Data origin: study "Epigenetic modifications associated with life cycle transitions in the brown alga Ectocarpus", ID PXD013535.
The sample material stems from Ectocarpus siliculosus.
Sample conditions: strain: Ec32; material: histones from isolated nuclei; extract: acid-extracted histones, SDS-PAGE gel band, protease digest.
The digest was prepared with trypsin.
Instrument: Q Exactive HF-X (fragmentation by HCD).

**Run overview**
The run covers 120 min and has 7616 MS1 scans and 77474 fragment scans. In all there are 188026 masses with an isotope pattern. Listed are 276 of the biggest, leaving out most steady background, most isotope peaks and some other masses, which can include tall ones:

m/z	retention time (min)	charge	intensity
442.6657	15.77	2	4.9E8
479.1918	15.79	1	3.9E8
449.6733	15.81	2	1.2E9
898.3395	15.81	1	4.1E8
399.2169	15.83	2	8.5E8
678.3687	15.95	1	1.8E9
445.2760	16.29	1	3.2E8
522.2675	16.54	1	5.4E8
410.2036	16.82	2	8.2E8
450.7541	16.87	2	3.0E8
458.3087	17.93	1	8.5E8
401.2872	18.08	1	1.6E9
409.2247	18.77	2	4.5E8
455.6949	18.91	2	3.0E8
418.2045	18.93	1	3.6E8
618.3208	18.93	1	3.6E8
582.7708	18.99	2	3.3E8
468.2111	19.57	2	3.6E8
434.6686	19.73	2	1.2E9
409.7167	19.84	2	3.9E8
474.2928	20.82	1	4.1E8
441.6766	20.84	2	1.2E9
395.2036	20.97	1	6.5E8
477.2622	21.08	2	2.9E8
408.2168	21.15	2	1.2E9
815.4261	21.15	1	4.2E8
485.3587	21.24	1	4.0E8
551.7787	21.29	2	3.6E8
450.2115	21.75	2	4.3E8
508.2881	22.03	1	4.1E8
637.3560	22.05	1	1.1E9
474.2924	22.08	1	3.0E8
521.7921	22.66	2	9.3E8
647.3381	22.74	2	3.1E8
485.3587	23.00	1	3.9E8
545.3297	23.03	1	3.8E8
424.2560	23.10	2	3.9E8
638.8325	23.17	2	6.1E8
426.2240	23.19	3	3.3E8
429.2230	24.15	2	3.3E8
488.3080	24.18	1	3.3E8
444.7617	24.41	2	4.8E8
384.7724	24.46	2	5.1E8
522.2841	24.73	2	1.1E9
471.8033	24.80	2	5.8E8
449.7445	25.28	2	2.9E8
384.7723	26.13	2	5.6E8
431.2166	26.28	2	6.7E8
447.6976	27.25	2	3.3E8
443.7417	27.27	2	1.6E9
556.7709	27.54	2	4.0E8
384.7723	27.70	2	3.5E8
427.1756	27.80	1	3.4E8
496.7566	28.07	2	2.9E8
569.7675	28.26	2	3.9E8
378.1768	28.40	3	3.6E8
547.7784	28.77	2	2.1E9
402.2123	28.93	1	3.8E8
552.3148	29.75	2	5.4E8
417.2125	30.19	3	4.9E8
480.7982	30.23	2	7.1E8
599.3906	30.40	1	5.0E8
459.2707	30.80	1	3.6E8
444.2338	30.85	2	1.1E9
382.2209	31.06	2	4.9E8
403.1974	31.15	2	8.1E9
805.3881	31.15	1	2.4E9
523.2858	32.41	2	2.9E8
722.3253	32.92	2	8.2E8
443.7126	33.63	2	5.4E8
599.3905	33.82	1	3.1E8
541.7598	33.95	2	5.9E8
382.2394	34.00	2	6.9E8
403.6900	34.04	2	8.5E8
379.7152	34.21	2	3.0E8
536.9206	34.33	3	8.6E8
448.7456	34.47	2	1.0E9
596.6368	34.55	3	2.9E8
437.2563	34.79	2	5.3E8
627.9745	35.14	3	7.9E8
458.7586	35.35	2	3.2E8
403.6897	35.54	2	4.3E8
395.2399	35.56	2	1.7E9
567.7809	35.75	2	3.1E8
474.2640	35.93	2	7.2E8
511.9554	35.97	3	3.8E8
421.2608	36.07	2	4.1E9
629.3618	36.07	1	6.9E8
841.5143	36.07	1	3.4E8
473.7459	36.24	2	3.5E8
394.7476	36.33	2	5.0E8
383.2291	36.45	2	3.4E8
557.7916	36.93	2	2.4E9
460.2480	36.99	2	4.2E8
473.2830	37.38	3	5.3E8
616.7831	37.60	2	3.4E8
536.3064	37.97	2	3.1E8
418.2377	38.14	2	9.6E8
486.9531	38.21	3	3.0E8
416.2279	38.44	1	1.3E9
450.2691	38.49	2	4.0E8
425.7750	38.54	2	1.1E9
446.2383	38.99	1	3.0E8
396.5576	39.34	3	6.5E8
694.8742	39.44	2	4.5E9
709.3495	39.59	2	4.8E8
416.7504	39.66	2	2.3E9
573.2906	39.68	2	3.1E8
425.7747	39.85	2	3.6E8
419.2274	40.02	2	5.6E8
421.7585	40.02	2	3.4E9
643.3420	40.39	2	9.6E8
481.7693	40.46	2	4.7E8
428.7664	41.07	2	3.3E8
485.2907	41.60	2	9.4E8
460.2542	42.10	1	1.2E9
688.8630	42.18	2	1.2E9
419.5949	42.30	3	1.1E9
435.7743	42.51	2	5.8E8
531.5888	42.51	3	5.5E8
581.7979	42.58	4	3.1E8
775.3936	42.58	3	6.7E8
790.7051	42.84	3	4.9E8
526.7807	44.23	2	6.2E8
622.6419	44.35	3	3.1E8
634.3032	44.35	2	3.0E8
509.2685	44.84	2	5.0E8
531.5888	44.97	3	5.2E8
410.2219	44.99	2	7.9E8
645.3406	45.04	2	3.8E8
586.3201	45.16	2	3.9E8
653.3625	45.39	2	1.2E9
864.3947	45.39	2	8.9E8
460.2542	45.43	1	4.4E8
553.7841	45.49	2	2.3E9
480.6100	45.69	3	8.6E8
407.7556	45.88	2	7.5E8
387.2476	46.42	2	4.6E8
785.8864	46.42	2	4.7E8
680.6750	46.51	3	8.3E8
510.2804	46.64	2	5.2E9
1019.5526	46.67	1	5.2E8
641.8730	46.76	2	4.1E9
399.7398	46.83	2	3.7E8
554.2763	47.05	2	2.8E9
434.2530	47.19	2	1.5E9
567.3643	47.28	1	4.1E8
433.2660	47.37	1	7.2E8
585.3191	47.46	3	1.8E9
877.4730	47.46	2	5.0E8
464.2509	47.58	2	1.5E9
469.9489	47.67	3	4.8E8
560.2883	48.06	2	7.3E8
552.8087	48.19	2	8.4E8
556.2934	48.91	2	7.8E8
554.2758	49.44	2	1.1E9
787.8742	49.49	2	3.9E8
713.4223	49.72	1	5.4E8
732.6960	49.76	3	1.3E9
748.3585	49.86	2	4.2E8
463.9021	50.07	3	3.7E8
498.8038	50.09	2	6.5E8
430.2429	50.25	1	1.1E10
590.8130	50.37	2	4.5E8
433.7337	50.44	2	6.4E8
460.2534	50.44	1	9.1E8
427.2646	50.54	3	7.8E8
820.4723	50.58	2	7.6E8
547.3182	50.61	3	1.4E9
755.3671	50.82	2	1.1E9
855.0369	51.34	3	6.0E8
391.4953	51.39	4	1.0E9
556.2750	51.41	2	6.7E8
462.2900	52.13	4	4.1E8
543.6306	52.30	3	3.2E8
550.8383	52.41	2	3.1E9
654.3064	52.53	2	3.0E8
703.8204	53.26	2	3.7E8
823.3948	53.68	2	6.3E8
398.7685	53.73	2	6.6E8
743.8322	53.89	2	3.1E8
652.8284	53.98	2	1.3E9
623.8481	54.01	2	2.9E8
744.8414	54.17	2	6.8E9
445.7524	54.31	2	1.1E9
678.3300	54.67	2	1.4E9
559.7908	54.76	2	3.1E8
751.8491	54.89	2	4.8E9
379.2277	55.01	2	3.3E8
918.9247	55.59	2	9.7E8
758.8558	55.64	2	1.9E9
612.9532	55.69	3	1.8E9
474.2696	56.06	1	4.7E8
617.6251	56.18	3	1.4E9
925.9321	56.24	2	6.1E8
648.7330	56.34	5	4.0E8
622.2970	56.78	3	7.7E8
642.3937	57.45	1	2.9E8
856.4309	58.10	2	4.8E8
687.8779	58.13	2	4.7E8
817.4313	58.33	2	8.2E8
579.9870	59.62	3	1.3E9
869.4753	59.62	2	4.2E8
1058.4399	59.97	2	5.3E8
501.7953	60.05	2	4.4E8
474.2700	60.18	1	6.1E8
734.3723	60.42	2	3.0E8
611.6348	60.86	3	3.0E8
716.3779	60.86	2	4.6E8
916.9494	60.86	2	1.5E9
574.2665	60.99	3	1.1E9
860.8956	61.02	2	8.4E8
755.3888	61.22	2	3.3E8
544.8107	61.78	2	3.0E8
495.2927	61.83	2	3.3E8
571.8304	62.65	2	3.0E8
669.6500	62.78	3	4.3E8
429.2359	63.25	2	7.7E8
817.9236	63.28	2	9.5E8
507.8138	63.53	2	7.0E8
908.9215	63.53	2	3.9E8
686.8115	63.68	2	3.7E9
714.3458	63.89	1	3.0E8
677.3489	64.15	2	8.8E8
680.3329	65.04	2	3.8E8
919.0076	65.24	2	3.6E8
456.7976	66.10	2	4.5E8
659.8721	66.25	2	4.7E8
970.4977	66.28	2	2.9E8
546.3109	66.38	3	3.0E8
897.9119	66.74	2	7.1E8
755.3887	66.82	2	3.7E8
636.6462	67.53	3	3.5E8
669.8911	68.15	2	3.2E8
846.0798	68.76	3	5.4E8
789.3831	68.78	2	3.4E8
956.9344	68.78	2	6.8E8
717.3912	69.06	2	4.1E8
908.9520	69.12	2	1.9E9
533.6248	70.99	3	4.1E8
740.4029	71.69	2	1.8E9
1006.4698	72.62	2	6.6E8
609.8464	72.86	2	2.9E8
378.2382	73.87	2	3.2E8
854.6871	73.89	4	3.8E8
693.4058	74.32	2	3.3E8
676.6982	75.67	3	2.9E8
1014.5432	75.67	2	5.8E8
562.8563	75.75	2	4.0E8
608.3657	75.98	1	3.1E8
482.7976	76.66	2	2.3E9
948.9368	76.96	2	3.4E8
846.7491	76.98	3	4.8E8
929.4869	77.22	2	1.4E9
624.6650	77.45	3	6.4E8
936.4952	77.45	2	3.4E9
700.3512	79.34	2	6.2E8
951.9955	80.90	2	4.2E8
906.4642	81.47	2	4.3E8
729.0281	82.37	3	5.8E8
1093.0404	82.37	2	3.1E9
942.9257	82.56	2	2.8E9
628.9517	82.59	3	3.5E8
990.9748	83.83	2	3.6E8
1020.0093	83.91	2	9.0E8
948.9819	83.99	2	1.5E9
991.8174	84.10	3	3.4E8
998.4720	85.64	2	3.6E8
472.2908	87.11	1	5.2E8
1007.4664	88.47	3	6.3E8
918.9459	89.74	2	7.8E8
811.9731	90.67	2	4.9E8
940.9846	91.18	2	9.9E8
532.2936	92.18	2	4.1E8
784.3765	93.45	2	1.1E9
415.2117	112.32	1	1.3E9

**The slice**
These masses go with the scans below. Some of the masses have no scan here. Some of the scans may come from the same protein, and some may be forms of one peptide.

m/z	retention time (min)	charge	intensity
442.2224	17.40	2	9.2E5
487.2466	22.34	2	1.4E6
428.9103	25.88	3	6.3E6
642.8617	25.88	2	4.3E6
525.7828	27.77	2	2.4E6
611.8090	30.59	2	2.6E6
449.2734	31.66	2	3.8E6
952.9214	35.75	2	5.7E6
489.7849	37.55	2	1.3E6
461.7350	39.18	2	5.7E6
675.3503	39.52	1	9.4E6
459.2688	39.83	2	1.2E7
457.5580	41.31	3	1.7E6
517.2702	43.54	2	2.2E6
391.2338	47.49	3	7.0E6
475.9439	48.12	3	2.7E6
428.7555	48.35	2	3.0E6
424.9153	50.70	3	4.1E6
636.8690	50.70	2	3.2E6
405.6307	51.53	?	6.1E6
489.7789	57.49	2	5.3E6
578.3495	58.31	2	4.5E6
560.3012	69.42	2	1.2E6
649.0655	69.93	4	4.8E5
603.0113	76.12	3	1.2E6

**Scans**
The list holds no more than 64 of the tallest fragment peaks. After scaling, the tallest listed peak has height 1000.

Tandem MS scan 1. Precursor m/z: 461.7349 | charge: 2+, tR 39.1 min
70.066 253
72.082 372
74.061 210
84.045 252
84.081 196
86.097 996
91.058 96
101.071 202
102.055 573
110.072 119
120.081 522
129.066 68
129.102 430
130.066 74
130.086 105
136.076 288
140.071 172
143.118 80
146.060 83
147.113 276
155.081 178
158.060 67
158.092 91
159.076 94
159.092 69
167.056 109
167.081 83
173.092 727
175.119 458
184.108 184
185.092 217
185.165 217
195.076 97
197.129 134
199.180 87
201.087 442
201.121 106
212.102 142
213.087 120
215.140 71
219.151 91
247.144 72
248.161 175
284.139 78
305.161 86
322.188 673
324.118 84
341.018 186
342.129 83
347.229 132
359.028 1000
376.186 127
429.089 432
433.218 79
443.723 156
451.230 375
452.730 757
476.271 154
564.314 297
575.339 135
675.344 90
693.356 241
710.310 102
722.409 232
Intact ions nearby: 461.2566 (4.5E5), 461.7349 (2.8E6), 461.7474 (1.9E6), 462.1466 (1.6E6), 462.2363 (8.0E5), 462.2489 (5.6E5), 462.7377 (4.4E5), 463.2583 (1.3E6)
Best candidate: QTELEFR
Probability: 0.95
What each peak is:
86.10,imm L/I
452.73,precursor-18(2+)
322.19,y2
102.06,imm E
120.08,imm F
175.12,y1
451.23,y3
564.31,y4
84.05,imm E-18
693.36,y5
74.06,imm T
101.07,a1
212.10,b2-18
213.09,b2-17
158.09,y1-17
675.34,y5-18
305.16,y2-17
342.13,b3-17
433.22,y3-18

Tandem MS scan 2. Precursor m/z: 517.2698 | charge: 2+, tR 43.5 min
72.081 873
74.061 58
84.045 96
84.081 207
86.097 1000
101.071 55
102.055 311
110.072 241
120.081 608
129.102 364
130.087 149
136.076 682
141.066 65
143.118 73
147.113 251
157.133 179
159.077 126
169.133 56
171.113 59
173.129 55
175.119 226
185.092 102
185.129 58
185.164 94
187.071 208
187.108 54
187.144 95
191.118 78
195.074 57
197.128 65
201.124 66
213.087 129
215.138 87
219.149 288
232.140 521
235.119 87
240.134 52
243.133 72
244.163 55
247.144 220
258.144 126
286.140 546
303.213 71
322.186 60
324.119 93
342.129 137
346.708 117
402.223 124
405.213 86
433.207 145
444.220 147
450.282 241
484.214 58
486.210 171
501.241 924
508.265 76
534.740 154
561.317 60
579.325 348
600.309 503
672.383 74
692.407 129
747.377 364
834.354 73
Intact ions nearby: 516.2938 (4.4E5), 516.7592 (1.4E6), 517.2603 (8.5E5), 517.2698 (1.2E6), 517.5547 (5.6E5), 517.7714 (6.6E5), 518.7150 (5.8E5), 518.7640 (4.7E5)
Best candidate: [Gln->pyro-Glu]-QTELEFRK
Probability: 0.99
What each peak is:
86.10,imm L/I
120.08,imm F
129.10,y1-18
579.33,y4
102.06,imm E
147.11,y1
450.28,y3
84.08,imm K-17
130.09,y1-17
444.22,b7(2+)
342.13,b3
213.09,b2
692.41,y5
402.22,y6-18(2+)
346.71,y5(2+)
185.09,a2
84.05,a1
324.12,b3-18
508.27,precursor-18(2+)
303.21,y2
561.32,y4-18
74.06,imm T
195.07,b2-18
101.07,imm Q
Likely interfering peptide: ADVFVGPDGR, charge 2, m/z 516.76; its peaks: y1 175.12, b2 187.07, y2 232.14, b3 286.14, b4 433.21, y5 501.24, y6 600.31, y7 747.38

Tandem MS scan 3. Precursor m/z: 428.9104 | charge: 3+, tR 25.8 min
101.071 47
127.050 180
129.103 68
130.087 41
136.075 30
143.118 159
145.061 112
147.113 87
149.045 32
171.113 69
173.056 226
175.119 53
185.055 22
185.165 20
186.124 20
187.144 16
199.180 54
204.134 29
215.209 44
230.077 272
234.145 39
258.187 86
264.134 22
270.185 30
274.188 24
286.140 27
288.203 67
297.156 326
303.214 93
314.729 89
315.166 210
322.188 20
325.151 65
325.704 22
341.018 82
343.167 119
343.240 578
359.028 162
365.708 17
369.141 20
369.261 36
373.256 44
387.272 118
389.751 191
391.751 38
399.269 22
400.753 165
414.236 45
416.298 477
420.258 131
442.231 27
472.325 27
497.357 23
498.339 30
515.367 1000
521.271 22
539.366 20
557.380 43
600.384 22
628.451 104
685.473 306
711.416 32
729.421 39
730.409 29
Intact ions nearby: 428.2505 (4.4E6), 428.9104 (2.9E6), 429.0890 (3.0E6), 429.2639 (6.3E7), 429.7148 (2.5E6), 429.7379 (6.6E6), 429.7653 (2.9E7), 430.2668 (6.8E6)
Best candidate: ILQAEPVKGDSK
Probability: 0.90
What each peak is:
147.11,y1
129.10,y1-18
199.18,a2
101.07,imm Q
130.09,y1-17
234.15,y2
730.41,y7
521.27,y10-17(2+)
365.71,y7(2+)
Likely interfering peptide: GDGLVLRK, charge 2, m/z 429.26; its peaks: b2 173.06, b3 230.08, y2 303.21, y3 416.30, b5 442.23, y4 515.37, y5 628.45, y6 685.47, b7 711.42

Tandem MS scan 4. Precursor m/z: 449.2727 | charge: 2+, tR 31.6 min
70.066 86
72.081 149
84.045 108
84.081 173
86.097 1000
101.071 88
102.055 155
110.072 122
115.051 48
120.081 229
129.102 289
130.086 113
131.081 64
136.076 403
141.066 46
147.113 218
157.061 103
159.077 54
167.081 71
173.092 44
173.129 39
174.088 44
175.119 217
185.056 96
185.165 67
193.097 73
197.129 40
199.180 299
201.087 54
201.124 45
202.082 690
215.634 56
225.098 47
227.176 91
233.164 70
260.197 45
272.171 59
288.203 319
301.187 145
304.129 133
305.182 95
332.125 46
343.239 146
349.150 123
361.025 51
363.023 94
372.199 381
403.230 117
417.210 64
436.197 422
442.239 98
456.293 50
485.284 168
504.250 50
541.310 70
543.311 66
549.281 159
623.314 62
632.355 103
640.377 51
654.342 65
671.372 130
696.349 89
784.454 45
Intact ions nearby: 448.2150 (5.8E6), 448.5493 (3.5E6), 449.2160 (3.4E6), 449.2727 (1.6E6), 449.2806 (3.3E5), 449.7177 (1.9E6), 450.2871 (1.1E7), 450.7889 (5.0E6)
Best candidate: ILQAEPVK
Probability: 0.80
What each peak is:
86.10,imm L/I
199.18,a2
129.10,y1-18
147.11,y1
84.08,imm K-17
102.06,imm E
72.08,imm V
343.24,y3
671.37,y6
130.09,y1-17
84.05,imm E-18
227.18,b2
101.07,imm Q
70.07,imm P
543.31,y5
654.34,y6-17
784.45,y7
Likely interfering peptide: SNFLGGM[Oxidation]R, charge 2, m/z 449.22; its peaks: y1 175.12, b2 202.08, b3 349.15, y4 436.20, y5 549.28, y6 696.35

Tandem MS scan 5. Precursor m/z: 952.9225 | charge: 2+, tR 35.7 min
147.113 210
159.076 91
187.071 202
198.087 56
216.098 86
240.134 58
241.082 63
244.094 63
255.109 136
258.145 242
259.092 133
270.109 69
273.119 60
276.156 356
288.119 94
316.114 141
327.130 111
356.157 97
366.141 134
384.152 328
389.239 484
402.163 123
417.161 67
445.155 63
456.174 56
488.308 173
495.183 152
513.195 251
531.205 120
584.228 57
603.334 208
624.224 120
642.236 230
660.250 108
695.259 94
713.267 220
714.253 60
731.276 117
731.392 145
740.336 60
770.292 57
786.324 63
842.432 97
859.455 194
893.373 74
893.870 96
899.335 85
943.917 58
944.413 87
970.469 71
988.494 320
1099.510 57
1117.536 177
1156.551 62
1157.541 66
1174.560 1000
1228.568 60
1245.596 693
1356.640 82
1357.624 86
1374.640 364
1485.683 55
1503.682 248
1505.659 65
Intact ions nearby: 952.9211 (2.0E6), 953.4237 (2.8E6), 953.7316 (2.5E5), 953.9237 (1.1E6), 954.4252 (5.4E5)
Best candidate: GGTGEEEAGEEQQDVIEK
Probability: 0.99
What each peak is:
1174.56,y10
1245.60,y11
389.24,y3
1374.64,y12
276.16,y2
384.15,b5-18
988.49,y8
513.20,b6-18
1503.68,y13
258.15,y2-18
642.24,b7-18
713.27,b8-18
147.11,y1
603.33,y5
187.07,GE internal
859.46,y7
1117.54,y9
488.31,y4
731.39,y6
316.11,GEE internal
255.11,b4-18
259.09,EE internal
402.16,b5
531.21,b6
660.25,b7
842.43,y7-17
288.12,TGE internal
159.08,GT internal
944.41,precursor-17(2+)
216.10,b3
1357.62,y12-17
899.34,b10-18
1356.64,y12-18
270.11,TGE-18 internal
417.16,TGEE internal
1157.54,y10-17
244.09,QD internal
445.16,GEEE internal
241.08,EE-18 internal
1156.55,y10-18
1228.57,y11-17
273.12,b4
943.92,precursor-18(2+)
770.29,b9-18
198.09,b3-18
1485.68,y13-18

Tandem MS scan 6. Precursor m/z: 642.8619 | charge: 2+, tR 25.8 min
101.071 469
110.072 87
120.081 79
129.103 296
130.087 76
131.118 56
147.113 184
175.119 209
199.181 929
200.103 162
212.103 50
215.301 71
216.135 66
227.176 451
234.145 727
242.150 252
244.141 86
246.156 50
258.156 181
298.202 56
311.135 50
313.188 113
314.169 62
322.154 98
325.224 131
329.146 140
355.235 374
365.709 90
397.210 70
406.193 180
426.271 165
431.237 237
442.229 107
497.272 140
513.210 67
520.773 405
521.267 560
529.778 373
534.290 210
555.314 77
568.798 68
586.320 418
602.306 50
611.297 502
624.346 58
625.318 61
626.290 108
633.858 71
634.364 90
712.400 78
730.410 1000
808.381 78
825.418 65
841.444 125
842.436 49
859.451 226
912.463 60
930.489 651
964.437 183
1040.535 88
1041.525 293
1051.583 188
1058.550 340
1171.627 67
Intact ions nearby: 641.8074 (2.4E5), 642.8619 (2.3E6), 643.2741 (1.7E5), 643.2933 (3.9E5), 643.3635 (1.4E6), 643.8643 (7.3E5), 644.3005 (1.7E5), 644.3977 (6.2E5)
The same neutral mass as scan 3, in a different charge state and at about the same time. Recurring here: that scan's y1, y2, y7 and y7(2+).
Best candidate: ILQAEPVKGDSK
Probability: 0.99
What each peak is:
730.41,y7
199.18,a2
234.15,y2
930.49,y9
521.27,y10-17(2+)
101.07,imm Q
227.18,b2
586.32,y11(2+)
520.77,y10-18(2+)
355.24,b3
529.78,y10(2+)
1058.55,y10
129.10,y1-18
1041.53,y10-17
242.15,LQ internal
859.45,y8
534.29,y5
1051.58,b10
147.11,y1
406.19,y4
426.27,b4
200.10,QA internal
497.27,PVKGD internal
329.15,QAE internal
325.22,PVK internal
841.44,y8-18
313.19,LQA internal
442.23,LQAE internal
634.36,precursor-18(2+)+i
365.71,y7(2+)
1040.54,y10-18
712.40,y7-18
555.31,b5
130.09,y1-17
633.86,precursor-18(2+)
397.21,AEPV internal
1171.63,y11
216.14,y2-18
311.14,QAE-18 internal

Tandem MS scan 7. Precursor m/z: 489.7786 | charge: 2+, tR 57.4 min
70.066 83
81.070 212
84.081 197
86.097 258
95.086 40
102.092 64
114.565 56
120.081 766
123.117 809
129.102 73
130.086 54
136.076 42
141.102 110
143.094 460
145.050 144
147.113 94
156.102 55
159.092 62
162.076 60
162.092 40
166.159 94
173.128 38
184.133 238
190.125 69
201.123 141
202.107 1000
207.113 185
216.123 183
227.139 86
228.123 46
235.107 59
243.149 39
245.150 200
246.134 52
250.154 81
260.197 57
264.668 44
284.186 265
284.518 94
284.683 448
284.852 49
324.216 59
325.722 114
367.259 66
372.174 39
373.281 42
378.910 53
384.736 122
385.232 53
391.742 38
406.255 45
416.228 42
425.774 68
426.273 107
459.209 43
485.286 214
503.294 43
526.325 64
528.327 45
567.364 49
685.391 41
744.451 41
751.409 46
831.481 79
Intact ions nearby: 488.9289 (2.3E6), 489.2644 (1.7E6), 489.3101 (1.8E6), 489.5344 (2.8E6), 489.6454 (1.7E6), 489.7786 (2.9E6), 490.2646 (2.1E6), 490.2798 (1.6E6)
Best candidate: FSEEILLK
Probability: 0.99
What each peak is:
120.08,imm F
86.10,imm L/I
84.08,imm K-17
207.11,a2
147.11,y1
831.48,y7
129.10,y1-18
235.11,b2
260.20,y2
130.09,y1-17
373.28,y3
744.45,y6

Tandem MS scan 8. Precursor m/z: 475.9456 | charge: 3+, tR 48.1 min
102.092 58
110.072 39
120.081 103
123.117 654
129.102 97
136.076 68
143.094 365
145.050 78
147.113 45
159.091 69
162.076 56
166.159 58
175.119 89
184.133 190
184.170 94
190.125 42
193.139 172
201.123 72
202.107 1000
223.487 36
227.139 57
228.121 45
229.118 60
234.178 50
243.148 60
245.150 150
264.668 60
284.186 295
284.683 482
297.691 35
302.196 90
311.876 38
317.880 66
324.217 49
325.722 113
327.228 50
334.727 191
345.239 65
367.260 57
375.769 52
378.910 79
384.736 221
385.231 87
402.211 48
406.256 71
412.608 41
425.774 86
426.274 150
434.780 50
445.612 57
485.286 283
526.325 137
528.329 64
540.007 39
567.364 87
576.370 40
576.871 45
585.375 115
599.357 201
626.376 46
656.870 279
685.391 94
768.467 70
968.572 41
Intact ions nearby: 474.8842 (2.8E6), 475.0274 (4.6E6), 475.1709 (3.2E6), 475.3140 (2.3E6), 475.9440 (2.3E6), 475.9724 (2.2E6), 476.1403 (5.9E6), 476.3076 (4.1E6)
Best candidate: IDALRPLVNSTAR
Probability: 0.85
What each peak is:
656.87,y12(2+)
599.36,y11(2+)
175.12,y1
201.12,a2
229.12,b2

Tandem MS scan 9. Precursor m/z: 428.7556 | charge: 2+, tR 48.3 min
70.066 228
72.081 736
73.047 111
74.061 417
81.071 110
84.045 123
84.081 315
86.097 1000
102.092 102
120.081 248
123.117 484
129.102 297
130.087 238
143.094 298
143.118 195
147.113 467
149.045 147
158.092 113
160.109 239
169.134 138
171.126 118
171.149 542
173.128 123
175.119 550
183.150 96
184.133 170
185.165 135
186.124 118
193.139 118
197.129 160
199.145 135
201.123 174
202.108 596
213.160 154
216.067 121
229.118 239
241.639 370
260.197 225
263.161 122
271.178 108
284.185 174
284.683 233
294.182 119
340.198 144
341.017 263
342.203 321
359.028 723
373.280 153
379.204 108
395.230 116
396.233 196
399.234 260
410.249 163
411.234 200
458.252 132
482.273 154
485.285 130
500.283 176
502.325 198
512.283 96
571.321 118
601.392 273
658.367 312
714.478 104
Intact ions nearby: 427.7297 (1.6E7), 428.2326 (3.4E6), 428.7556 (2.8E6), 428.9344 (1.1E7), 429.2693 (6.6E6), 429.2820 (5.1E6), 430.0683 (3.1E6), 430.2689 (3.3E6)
Best candidate: VVTVWPR
Probability: 0.75
What each peak is:
72.08,imm V
175.12,y1
171.15,a2
74.06,imm T
658.37,y5
70.07,imm P
199.15,b2
458.25,y3
158.09,y1-17

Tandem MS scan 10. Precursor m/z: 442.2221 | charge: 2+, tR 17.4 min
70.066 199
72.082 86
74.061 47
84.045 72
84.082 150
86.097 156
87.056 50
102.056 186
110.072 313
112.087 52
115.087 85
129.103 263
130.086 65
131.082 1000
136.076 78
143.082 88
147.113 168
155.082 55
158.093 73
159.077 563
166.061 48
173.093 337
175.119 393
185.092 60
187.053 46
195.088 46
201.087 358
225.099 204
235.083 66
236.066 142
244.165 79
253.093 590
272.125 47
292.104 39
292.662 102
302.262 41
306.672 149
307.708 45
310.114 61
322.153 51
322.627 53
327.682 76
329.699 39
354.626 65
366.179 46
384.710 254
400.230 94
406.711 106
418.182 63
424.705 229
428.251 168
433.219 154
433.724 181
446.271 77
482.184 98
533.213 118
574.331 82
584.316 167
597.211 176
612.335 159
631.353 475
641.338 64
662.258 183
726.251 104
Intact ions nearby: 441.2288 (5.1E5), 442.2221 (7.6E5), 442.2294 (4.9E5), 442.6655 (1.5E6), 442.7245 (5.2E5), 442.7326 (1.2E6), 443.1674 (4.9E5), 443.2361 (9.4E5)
Best candidate: DHGQSIAR
Probability: 0.99
What each peak is:
253.09,b2
631.35,y6
175.12,y1
110.07,imm H
384.71,y7(2+)
225.10,a2
86.10,imm L/I
433.22,precursor-18(2+)
574.33,y5
446.27,y4
158.09,y1-17
84.05,imm Q-17
235.08,b2-18
310.11,b3
112.09,imm R-17
292.10,b3-18

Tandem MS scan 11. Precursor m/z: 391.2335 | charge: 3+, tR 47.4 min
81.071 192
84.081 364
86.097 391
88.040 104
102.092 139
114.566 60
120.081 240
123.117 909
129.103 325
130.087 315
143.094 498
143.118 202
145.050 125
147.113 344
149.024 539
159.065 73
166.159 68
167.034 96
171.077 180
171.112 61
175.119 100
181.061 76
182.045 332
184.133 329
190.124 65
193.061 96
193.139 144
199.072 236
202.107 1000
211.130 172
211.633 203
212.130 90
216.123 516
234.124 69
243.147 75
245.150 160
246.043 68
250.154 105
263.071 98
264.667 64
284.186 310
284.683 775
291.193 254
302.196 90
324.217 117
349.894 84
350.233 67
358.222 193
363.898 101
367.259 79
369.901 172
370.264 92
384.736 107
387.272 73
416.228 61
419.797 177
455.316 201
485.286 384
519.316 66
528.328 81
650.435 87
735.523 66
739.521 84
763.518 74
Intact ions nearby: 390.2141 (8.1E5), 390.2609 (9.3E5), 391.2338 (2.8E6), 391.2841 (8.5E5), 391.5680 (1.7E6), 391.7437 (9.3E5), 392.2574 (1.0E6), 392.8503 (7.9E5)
Best candidate: DM[Oxidation]AVIRPLLK
Probability: 0.90
What each peak is:
86.10,imm L/I
84.08,imm K-17
147.11,y1
129.10,y1-18
130.09,y1-17
199.07,b2-64
455.32,y8(2+)
419.80,y7(2+)
369.90,precursor-64(3+)
88.04,a1
263.07,b2
370.26,y6(2+)
739.52,y6

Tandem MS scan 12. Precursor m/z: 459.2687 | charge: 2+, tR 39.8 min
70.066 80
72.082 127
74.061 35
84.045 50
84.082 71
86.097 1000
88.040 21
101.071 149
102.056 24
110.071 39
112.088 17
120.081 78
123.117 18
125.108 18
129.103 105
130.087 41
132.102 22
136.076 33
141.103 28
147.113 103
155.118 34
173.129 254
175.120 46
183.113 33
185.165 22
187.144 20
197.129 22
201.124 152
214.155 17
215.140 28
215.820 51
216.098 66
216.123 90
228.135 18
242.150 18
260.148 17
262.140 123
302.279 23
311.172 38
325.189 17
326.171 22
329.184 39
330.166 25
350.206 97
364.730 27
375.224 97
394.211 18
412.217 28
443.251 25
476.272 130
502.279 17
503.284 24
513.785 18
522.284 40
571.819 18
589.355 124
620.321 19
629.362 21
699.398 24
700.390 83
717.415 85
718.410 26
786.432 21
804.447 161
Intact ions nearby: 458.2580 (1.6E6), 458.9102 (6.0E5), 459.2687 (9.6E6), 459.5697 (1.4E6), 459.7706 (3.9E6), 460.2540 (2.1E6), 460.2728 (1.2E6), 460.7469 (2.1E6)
Best candidate: TNLIESIK
Probability: 0.50
What each peak is:
86.10,imm L/I
476.27,y4
589.36,y5
129.10,y1-18
147.11,y1
84.08,imm K-17
216.10,b2
84.05,imm E-18
130.09,y1-17
329.18,b3
311.17,b3-18
74.06,a1
330.17,IES internal
443.25,LIES internal
102.06,imm E

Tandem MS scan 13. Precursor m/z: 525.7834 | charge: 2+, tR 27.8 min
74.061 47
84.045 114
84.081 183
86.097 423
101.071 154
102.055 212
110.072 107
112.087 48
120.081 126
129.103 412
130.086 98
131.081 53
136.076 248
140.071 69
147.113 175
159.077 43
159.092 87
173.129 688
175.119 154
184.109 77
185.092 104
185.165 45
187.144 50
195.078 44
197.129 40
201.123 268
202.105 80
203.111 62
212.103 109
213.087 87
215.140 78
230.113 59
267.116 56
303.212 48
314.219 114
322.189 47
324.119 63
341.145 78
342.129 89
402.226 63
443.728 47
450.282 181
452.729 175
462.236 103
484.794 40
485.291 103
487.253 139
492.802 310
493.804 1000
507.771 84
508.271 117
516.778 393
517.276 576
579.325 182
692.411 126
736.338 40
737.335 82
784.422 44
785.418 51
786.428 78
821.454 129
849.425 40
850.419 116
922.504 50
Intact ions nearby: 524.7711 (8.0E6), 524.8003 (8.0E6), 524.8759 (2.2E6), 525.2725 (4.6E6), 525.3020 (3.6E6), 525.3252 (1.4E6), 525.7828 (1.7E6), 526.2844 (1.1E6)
Compared with scan 2, this peptide measures about 17.03 Da heavier. The peaks in common include that scan's y1, y2, y3, y4 and y5. Shifted by that mass, divided by the ion's charge: scan 2's b2 to 230.11, b7(2+) to 452.73.
Best candidate: QTELEFRK
Probability: 0.99
What each peak is:
86.10,imm L/I
129.10,y1-18
516.78,precursor-18(2+)
102.06,imm E
84.08,imm K-17
579.33,y4
450.28,y3
452.73,b7(2+)
147.11,y1
101.07,a1
821.45,y6
120.08,imm F
692.41,y5
84.05,imm E-18
212.10,b2-18
130.09,y1-17
342.13,b3-17
213.09,b2-17
341.15,b3-18
402.23,y6-18(2+)
230.11,b2
922.50,y7
112.09,imm R-17
303.21,y2
74.06,imm T
443.73,b7-18(2+)

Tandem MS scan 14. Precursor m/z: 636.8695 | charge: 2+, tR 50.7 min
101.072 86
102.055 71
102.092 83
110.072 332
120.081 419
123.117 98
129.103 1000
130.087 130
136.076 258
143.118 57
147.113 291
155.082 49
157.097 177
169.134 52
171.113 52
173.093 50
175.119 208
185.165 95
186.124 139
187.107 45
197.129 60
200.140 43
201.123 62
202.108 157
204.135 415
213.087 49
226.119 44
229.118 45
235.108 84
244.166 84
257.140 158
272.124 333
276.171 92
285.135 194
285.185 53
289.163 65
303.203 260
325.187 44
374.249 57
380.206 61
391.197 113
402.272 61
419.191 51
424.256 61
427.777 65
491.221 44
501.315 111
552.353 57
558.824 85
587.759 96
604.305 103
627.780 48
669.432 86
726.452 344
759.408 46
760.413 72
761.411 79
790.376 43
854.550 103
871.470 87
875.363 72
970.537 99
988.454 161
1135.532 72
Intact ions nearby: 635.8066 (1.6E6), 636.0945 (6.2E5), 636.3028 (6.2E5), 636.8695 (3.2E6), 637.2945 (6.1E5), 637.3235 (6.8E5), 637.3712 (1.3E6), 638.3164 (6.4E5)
Best candidate: GVDFKGPGLVVGK
Probability: 0.99
What each peak is:
129.10,a2
120.08,imm F
204.14,y2
726.45,y8
272.12,b3
147.11,y1
303.20,y3
157.10,b2
186.12,y2-18
130.09,y1-17
391.20,a4
501.32,y10(2+)
854.55,y9
604.31,b6
970.54,b10
276.17,FK internal
871.47,b9
669.43,y7
558.82,y11(2+)
427.78,y9(2+)
402.27,y4
143.12,GL-28 internal
171.11,GL internal
419.19,b4
155.08,GP internal
187.11,y2-17
325.19,GPGL internal

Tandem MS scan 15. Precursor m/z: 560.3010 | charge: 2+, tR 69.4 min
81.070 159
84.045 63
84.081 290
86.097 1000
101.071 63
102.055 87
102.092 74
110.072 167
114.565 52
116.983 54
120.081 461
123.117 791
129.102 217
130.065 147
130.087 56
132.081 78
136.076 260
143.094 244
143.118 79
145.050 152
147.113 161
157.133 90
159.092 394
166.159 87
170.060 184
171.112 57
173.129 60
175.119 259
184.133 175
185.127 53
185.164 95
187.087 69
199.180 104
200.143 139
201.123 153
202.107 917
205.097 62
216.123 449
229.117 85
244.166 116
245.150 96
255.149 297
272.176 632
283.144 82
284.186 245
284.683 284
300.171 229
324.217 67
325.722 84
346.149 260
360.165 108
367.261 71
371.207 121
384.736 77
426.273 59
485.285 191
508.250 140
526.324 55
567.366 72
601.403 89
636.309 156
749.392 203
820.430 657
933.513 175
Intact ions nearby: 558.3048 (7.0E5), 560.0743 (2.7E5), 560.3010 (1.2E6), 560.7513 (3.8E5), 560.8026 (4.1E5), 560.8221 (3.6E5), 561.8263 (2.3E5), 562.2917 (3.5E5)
Best candidate: WLALQGFER
Probability: 0.99
What each peak is:
86.10,imm L/I
820.43,y7
272.18,a2
120.08,imm F
159.09,imm W
175.12,y1
300.17,b2
749.39,y6
933.51,y8
636.31,y5
508.25,y4
371.21,b3
102.06,imm E
101.07,imm Q
84.05,imm E-18
426.27,LALQ internal

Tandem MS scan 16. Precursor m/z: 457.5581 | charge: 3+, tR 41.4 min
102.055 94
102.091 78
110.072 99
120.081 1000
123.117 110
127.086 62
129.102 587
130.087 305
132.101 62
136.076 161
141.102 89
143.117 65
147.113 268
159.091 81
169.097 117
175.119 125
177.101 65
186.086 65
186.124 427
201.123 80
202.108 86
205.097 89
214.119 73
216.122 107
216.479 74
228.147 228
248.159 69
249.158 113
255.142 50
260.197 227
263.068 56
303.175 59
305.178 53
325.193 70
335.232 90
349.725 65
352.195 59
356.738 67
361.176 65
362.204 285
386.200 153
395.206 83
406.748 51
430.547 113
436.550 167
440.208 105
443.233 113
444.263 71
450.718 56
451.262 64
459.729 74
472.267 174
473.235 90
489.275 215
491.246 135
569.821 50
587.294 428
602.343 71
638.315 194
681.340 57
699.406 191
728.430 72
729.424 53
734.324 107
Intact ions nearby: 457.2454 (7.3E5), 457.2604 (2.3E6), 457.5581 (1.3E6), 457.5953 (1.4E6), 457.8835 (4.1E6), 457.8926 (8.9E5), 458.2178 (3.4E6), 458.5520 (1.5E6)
Best candidate: FGAVWEHTPGNR
Probability: 0.45
What each peak is:
120.08,imm F
175.12,y1
443.23,y4
110.07,imm H
102.06,imm E
205.10,b2
159.09,imm W
177.10,a2
681.34,y6
Likely interfering peptide: RAPFDM[Oxidation]FEGGTK, charge 3, m/z 457.88; its peaks: y1 147.11, b2 228.15, y2 248.16, y4 362.20, b4 472.27, y5 491.25, b5 587.29, y6 638.32, b6 734.32

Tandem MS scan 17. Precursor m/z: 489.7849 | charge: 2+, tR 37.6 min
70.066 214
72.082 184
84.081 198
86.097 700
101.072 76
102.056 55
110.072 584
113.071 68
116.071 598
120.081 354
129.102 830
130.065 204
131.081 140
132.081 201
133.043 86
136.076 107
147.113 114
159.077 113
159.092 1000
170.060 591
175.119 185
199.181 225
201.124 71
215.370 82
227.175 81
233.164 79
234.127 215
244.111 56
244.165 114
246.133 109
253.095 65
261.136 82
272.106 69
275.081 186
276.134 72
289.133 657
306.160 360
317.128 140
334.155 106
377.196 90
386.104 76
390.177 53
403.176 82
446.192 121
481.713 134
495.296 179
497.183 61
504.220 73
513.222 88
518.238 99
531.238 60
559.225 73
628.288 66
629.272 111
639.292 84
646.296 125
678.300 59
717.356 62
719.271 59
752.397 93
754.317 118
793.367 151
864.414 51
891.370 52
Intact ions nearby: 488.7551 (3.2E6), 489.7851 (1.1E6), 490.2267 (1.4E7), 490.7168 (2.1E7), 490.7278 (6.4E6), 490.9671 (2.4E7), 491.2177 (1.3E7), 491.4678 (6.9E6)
Best candidate: LLAADPGPPK
Probability: 0.45
What each peak is:
129.10,y1-18
86.10,imm L/I
199.18,a2
70.07,imm P
84.08,imm K-17
495.30,y5
147.11,y1
244.17,y2
752.40,y8
227.18,b2

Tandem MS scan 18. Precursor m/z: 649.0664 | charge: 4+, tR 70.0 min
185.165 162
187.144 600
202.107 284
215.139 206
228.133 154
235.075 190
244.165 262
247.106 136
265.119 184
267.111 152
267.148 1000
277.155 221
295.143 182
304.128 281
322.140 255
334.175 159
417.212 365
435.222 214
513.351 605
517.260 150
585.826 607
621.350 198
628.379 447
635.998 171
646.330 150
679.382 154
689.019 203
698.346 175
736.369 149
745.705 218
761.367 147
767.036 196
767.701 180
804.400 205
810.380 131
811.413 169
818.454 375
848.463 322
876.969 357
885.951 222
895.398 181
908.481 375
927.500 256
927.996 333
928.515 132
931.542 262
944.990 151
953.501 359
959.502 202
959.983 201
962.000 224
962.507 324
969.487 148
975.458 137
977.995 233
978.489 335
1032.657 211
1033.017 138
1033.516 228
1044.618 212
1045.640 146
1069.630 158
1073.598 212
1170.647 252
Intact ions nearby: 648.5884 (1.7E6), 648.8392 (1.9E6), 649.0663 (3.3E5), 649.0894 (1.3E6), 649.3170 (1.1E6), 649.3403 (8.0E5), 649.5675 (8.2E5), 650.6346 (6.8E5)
Best candidate: FFSM[Oxidation]FFGNKDDAPGGDLDRITVK
Probability: 0.90
What each peak is:
267.15,a2
585.83,y11(2+)
1170.65,y11
1033.52,y19(2+)+i
885.95,y17(2+)
1073.60,y10
689.02,y19(3+)
959.50,y18(2+)
621.35,y12(2+)
767.04,y21(3+)
295.14,b2
736.37,y14(2+)
1033.02,y19(2+)

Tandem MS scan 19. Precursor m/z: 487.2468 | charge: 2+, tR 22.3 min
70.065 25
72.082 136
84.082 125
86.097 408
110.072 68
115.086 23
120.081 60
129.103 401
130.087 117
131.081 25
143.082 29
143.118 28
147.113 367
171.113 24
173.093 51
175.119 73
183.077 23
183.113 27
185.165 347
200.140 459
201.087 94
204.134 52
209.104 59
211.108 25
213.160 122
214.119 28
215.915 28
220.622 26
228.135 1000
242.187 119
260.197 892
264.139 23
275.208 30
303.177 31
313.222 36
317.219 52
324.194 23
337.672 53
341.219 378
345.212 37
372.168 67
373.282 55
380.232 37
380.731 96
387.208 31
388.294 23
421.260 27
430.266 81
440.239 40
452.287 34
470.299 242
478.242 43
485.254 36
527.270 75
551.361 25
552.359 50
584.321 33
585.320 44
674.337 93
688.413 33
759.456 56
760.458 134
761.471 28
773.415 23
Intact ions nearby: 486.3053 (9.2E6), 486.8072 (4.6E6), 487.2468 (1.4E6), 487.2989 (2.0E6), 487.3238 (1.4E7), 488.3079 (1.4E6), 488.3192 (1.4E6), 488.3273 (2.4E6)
Best candidate: EAVFSHGAR
Probability: 0.90
What each peak is:
72.08,imm V
201.09,b2
674.34,y6
527.27,y5
175.12,y1
110.07,imm H
120.08,imm F
337.67,y6(2+)
173.09,a2
478.24,precursor-18(2+)
440.24,y4
303.18,y3
387.21,y7(2+)
220.62,y4(2+)
264.14,y5(2+)
183.08,b2-18
Likely interfering peptide: LVAHYLKK, charge 2, m/z 486.31; its peaks: y1 147.11, b2 213.16, y2 275.21, y3 388.29, b4 421.26, b5 584.32, y5 688.41, y6 759.46

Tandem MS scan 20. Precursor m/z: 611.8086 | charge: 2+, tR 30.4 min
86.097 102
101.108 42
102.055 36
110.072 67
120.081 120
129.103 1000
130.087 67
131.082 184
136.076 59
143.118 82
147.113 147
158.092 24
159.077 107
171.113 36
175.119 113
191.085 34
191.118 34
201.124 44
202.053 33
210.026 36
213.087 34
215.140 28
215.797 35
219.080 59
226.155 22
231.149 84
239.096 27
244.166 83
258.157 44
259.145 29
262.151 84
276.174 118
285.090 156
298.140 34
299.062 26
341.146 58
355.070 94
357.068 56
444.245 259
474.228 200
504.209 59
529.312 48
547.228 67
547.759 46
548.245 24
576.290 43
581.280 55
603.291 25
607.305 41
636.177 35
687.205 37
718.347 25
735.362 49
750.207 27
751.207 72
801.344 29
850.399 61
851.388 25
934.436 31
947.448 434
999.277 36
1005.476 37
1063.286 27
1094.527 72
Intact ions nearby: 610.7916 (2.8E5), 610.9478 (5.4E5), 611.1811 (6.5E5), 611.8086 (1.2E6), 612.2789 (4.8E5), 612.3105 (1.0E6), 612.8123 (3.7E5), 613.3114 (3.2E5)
Best candidate: KFPDQYPAEK
Probability: 0.99
What each peak is:
129.10,y1-18
947.45,b8
444.25,y4
474.23,b8(2+)
147.11,y1
120.08,imm F
276.17,b2
1094.53,y9
130.09,y1-17
850.40,y7
136.08,imm Y
504.21,PDQY internal
341.15,PDQ internal
735.36,y6
547.76,y9(2+)
258.16,b2-18
101.11,a1
607.31,y5
102.06,imm E
298.14,PAE internal
259.15,b2-17
603.29,precursor-17(2+)
718.35,y6-17

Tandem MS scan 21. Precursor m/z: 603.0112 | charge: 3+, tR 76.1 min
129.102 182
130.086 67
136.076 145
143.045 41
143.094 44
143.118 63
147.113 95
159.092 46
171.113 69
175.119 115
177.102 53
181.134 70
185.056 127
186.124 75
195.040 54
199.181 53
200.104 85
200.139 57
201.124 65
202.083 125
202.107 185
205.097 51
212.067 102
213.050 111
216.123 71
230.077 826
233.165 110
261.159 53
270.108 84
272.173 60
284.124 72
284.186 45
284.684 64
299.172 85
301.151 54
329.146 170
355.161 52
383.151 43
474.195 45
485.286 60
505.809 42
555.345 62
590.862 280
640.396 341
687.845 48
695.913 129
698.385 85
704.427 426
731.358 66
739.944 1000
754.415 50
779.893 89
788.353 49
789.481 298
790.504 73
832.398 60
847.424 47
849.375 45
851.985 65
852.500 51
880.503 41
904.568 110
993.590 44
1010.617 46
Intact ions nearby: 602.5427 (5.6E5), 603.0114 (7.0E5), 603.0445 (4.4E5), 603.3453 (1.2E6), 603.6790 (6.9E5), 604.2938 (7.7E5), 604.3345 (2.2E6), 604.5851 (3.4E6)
Best candidate: DNVAQVAVLEVLQRPR
Probability: 0.99
What each peak is:
739.94,y13(2+)
230.08,b2
704.43,y12(2+)
640.40,y11(2+)
789.48,y14(2+)
590.86,y10(2+)
329.15,b3
695.91,y12-17(2+)
202.08,a2
175.12,y1
213.05,b2-17
212.07,b2-18
200.10,AQ internal
299.17,VAQ internal
171.11,VA internal
143.12,VA-28 internal
555.35,y9(2+)
272.17,y2
301.15,a3
1010.62,y8
993.59,y8-17
505.81,y8(2+)
880.50,y7-17

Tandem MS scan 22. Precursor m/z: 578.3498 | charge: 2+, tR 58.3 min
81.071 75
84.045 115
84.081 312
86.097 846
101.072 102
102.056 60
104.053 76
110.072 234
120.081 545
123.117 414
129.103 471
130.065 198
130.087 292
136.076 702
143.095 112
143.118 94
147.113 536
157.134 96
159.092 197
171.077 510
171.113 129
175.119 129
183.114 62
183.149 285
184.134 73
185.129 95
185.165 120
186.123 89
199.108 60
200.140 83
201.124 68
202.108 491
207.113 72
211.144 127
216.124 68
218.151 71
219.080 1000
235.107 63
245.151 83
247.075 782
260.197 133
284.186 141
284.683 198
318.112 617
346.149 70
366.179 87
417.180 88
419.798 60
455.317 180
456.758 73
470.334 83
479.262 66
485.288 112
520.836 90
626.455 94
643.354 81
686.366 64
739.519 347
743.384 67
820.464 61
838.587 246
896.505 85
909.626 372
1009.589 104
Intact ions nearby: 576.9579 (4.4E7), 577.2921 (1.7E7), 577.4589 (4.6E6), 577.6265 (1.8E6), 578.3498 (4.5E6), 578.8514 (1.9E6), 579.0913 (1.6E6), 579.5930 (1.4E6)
Against scan 11, the neutral mass is about 15.99 Da lighter. The peaks in common include scan 11's y1, y6, y7(2+) and y8(2+). Shifted by that mass: that scan's b2 to 247.08.
Best candidate: DMAVIRPLLK
Probability: 0.99
What each peak is:
219.08,a2
86.10,imm L/I
247.08,b2
318.11,b3
147.11,y1
129.10,y1-18
909.63,y8
739.52,y6
84.08,imm K-17
130.09,y1-17
183.15,PL-28 internal
838.59,y7
455.32,y8(2+)
260.20,y2
171.11,AV internal
211.14,PL internal
1009.59,b9
143.12,AV-28 internal
520.84,y9(2+)
417.18,b4
896.51,b8
470.33,y4
104.05,imm M
686.37,b6
419.80,y7(2+)

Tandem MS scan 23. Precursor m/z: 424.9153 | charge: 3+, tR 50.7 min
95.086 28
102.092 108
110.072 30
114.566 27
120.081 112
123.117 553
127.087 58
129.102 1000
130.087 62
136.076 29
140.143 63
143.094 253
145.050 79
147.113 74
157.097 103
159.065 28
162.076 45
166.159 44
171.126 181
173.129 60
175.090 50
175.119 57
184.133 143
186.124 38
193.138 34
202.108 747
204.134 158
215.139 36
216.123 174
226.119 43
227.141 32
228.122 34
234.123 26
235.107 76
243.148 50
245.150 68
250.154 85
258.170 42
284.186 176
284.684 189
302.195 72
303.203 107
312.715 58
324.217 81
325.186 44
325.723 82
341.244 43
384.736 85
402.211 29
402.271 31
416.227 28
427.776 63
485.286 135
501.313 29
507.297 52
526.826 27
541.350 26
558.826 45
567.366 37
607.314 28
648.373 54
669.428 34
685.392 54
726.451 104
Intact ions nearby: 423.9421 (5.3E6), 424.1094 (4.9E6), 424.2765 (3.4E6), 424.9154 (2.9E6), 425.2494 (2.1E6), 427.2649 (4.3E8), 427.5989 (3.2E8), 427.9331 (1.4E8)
The same neutral mass as scan 14, in a different charge state and at about the same time. Shared peaks include that scan's y2, y3, y4, y7, y8, y9(2+), y10(2+) and y11(2+).
Best candidate: GVDFKGPGLVVGK
Probability: 0.99
What each peak is:
129.10,a2
204.13,y2
120.08,imm F
303.20,y3
726.45,y8
157.10,b2
147.11,y1
427.78,y9(2+)
130.09,y1-17
558.83,y11(2+)
325.19,GPGL internal
186.12,y2-18
669.43,y7
402.27,y4
501.31,y10(2+)

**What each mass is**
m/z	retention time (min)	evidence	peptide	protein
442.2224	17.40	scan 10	DHGQSIAR	Uncharacterized protein (D8LB77)
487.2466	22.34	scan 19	EAVFSHGAR	Uncharacterized protein (D8LB77)
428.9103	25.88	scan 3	ILQAEPVKGDSK	TLDc domain-containing protein (D8LBZ9)
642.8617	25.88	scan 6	ILQAEPVKGDSK	TLDc domain-containing protein (D8LBZ9)
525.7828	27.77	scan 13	QTELEFRK	TLDc domain-containing protein (D8LBZ9)
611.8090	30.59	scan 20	KFPDQYPAEK	TLDc domain-containing protein (D8LBZ9)
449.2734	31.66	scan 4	ILQAEPVK (uncertain)	TLDc domain-containing protein (D8LBZ9), if the peptide is right
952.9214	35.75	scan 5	GGTGEEEAGEEQQDVIEK	TLDc domain-containing protein (D8LBZ9)
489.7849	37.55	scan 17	LLAADPGPPK (only a guess)	Uncharacterized protein (D8LB77), if the peptide is right
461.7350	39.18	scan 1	QTELEFR	TLDc domain-containing protein (D8LBZ9)
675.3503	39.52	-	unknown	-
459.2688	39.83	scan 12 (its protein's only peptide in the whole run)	TNLIESIK (uncertain)	Uncharacterized protein (D7FK46), if the peptide is right (rests on one peptide)
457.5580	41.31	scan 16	FGAVWEHTPGNR (only a guess)	Uncharacterized protein (D8LB77), if the peptide is right
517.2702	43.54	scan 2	[Gln->pyro-Glu]-QTELEFRK	TLDc domain-containing protein (D8LBZ9)
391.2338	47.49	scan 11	DM[Oxidation]AVIRPLLK	TLDc domain-containing protein (D8LBZ9)
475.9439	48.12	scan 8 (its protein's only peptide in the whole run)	IDALRPLVNSTAR	RpsO (D8LI83) (rests on one peptide)
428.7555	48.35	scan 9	VVTVWPR (uncertain)	Uncharacterized protein (D8LB77), if the peptide is right
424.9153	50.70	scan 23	GVDFKGPGLVVGK	TLDc domain-containing protein (D8LBZ9)
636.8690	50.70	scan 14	GVDFKGPGLVVGK	TLDc domain-containing protein (D8LBZ9)
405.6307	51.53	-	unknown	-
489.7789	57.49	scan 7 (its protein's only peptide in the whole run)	FSEEILLK	N/a (D7FGR4) (rests on one peptide)
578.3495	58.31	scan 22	DMAVIRPLLK	TLDc domain-containing protein (D8LBZ9)
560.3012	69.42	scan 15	WLALQGFER	Uncharacterized protein (D8LB77)
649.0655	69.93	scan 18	FFSM[Oxidation]FFGNKDDAPGGDLDRITVK	TLDc domain-containing protein (D8LBZ9)
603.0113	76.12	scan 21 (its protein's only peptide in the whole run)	DNVAQVAVLEVLQRPR	Endonuclease/exonuclease/phosphatase domain-containing protein (D7G3Q4) (rests on one peptide)

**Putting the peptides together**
- Scans 1, 2, 3, 5, 6, 11, 13, 14, 18, 20, 22 and 23: 8 peptides of TLDc domain-containing protein (Esi_0010_0088, D8LBZ9). These scans cover residues 70-150 and 170-182 of its 322 residues. Scan 4 may belong here too.
- Scans 10, 15 and 19: 3 peptides of Uncharacterized protein (Esi_0000_0296, D8LB77). These scans cover residues 1612-1620, 1866-1874 and 2839-2846 of its 3082 residues. Scans 9, 16 and 17 may belong here too.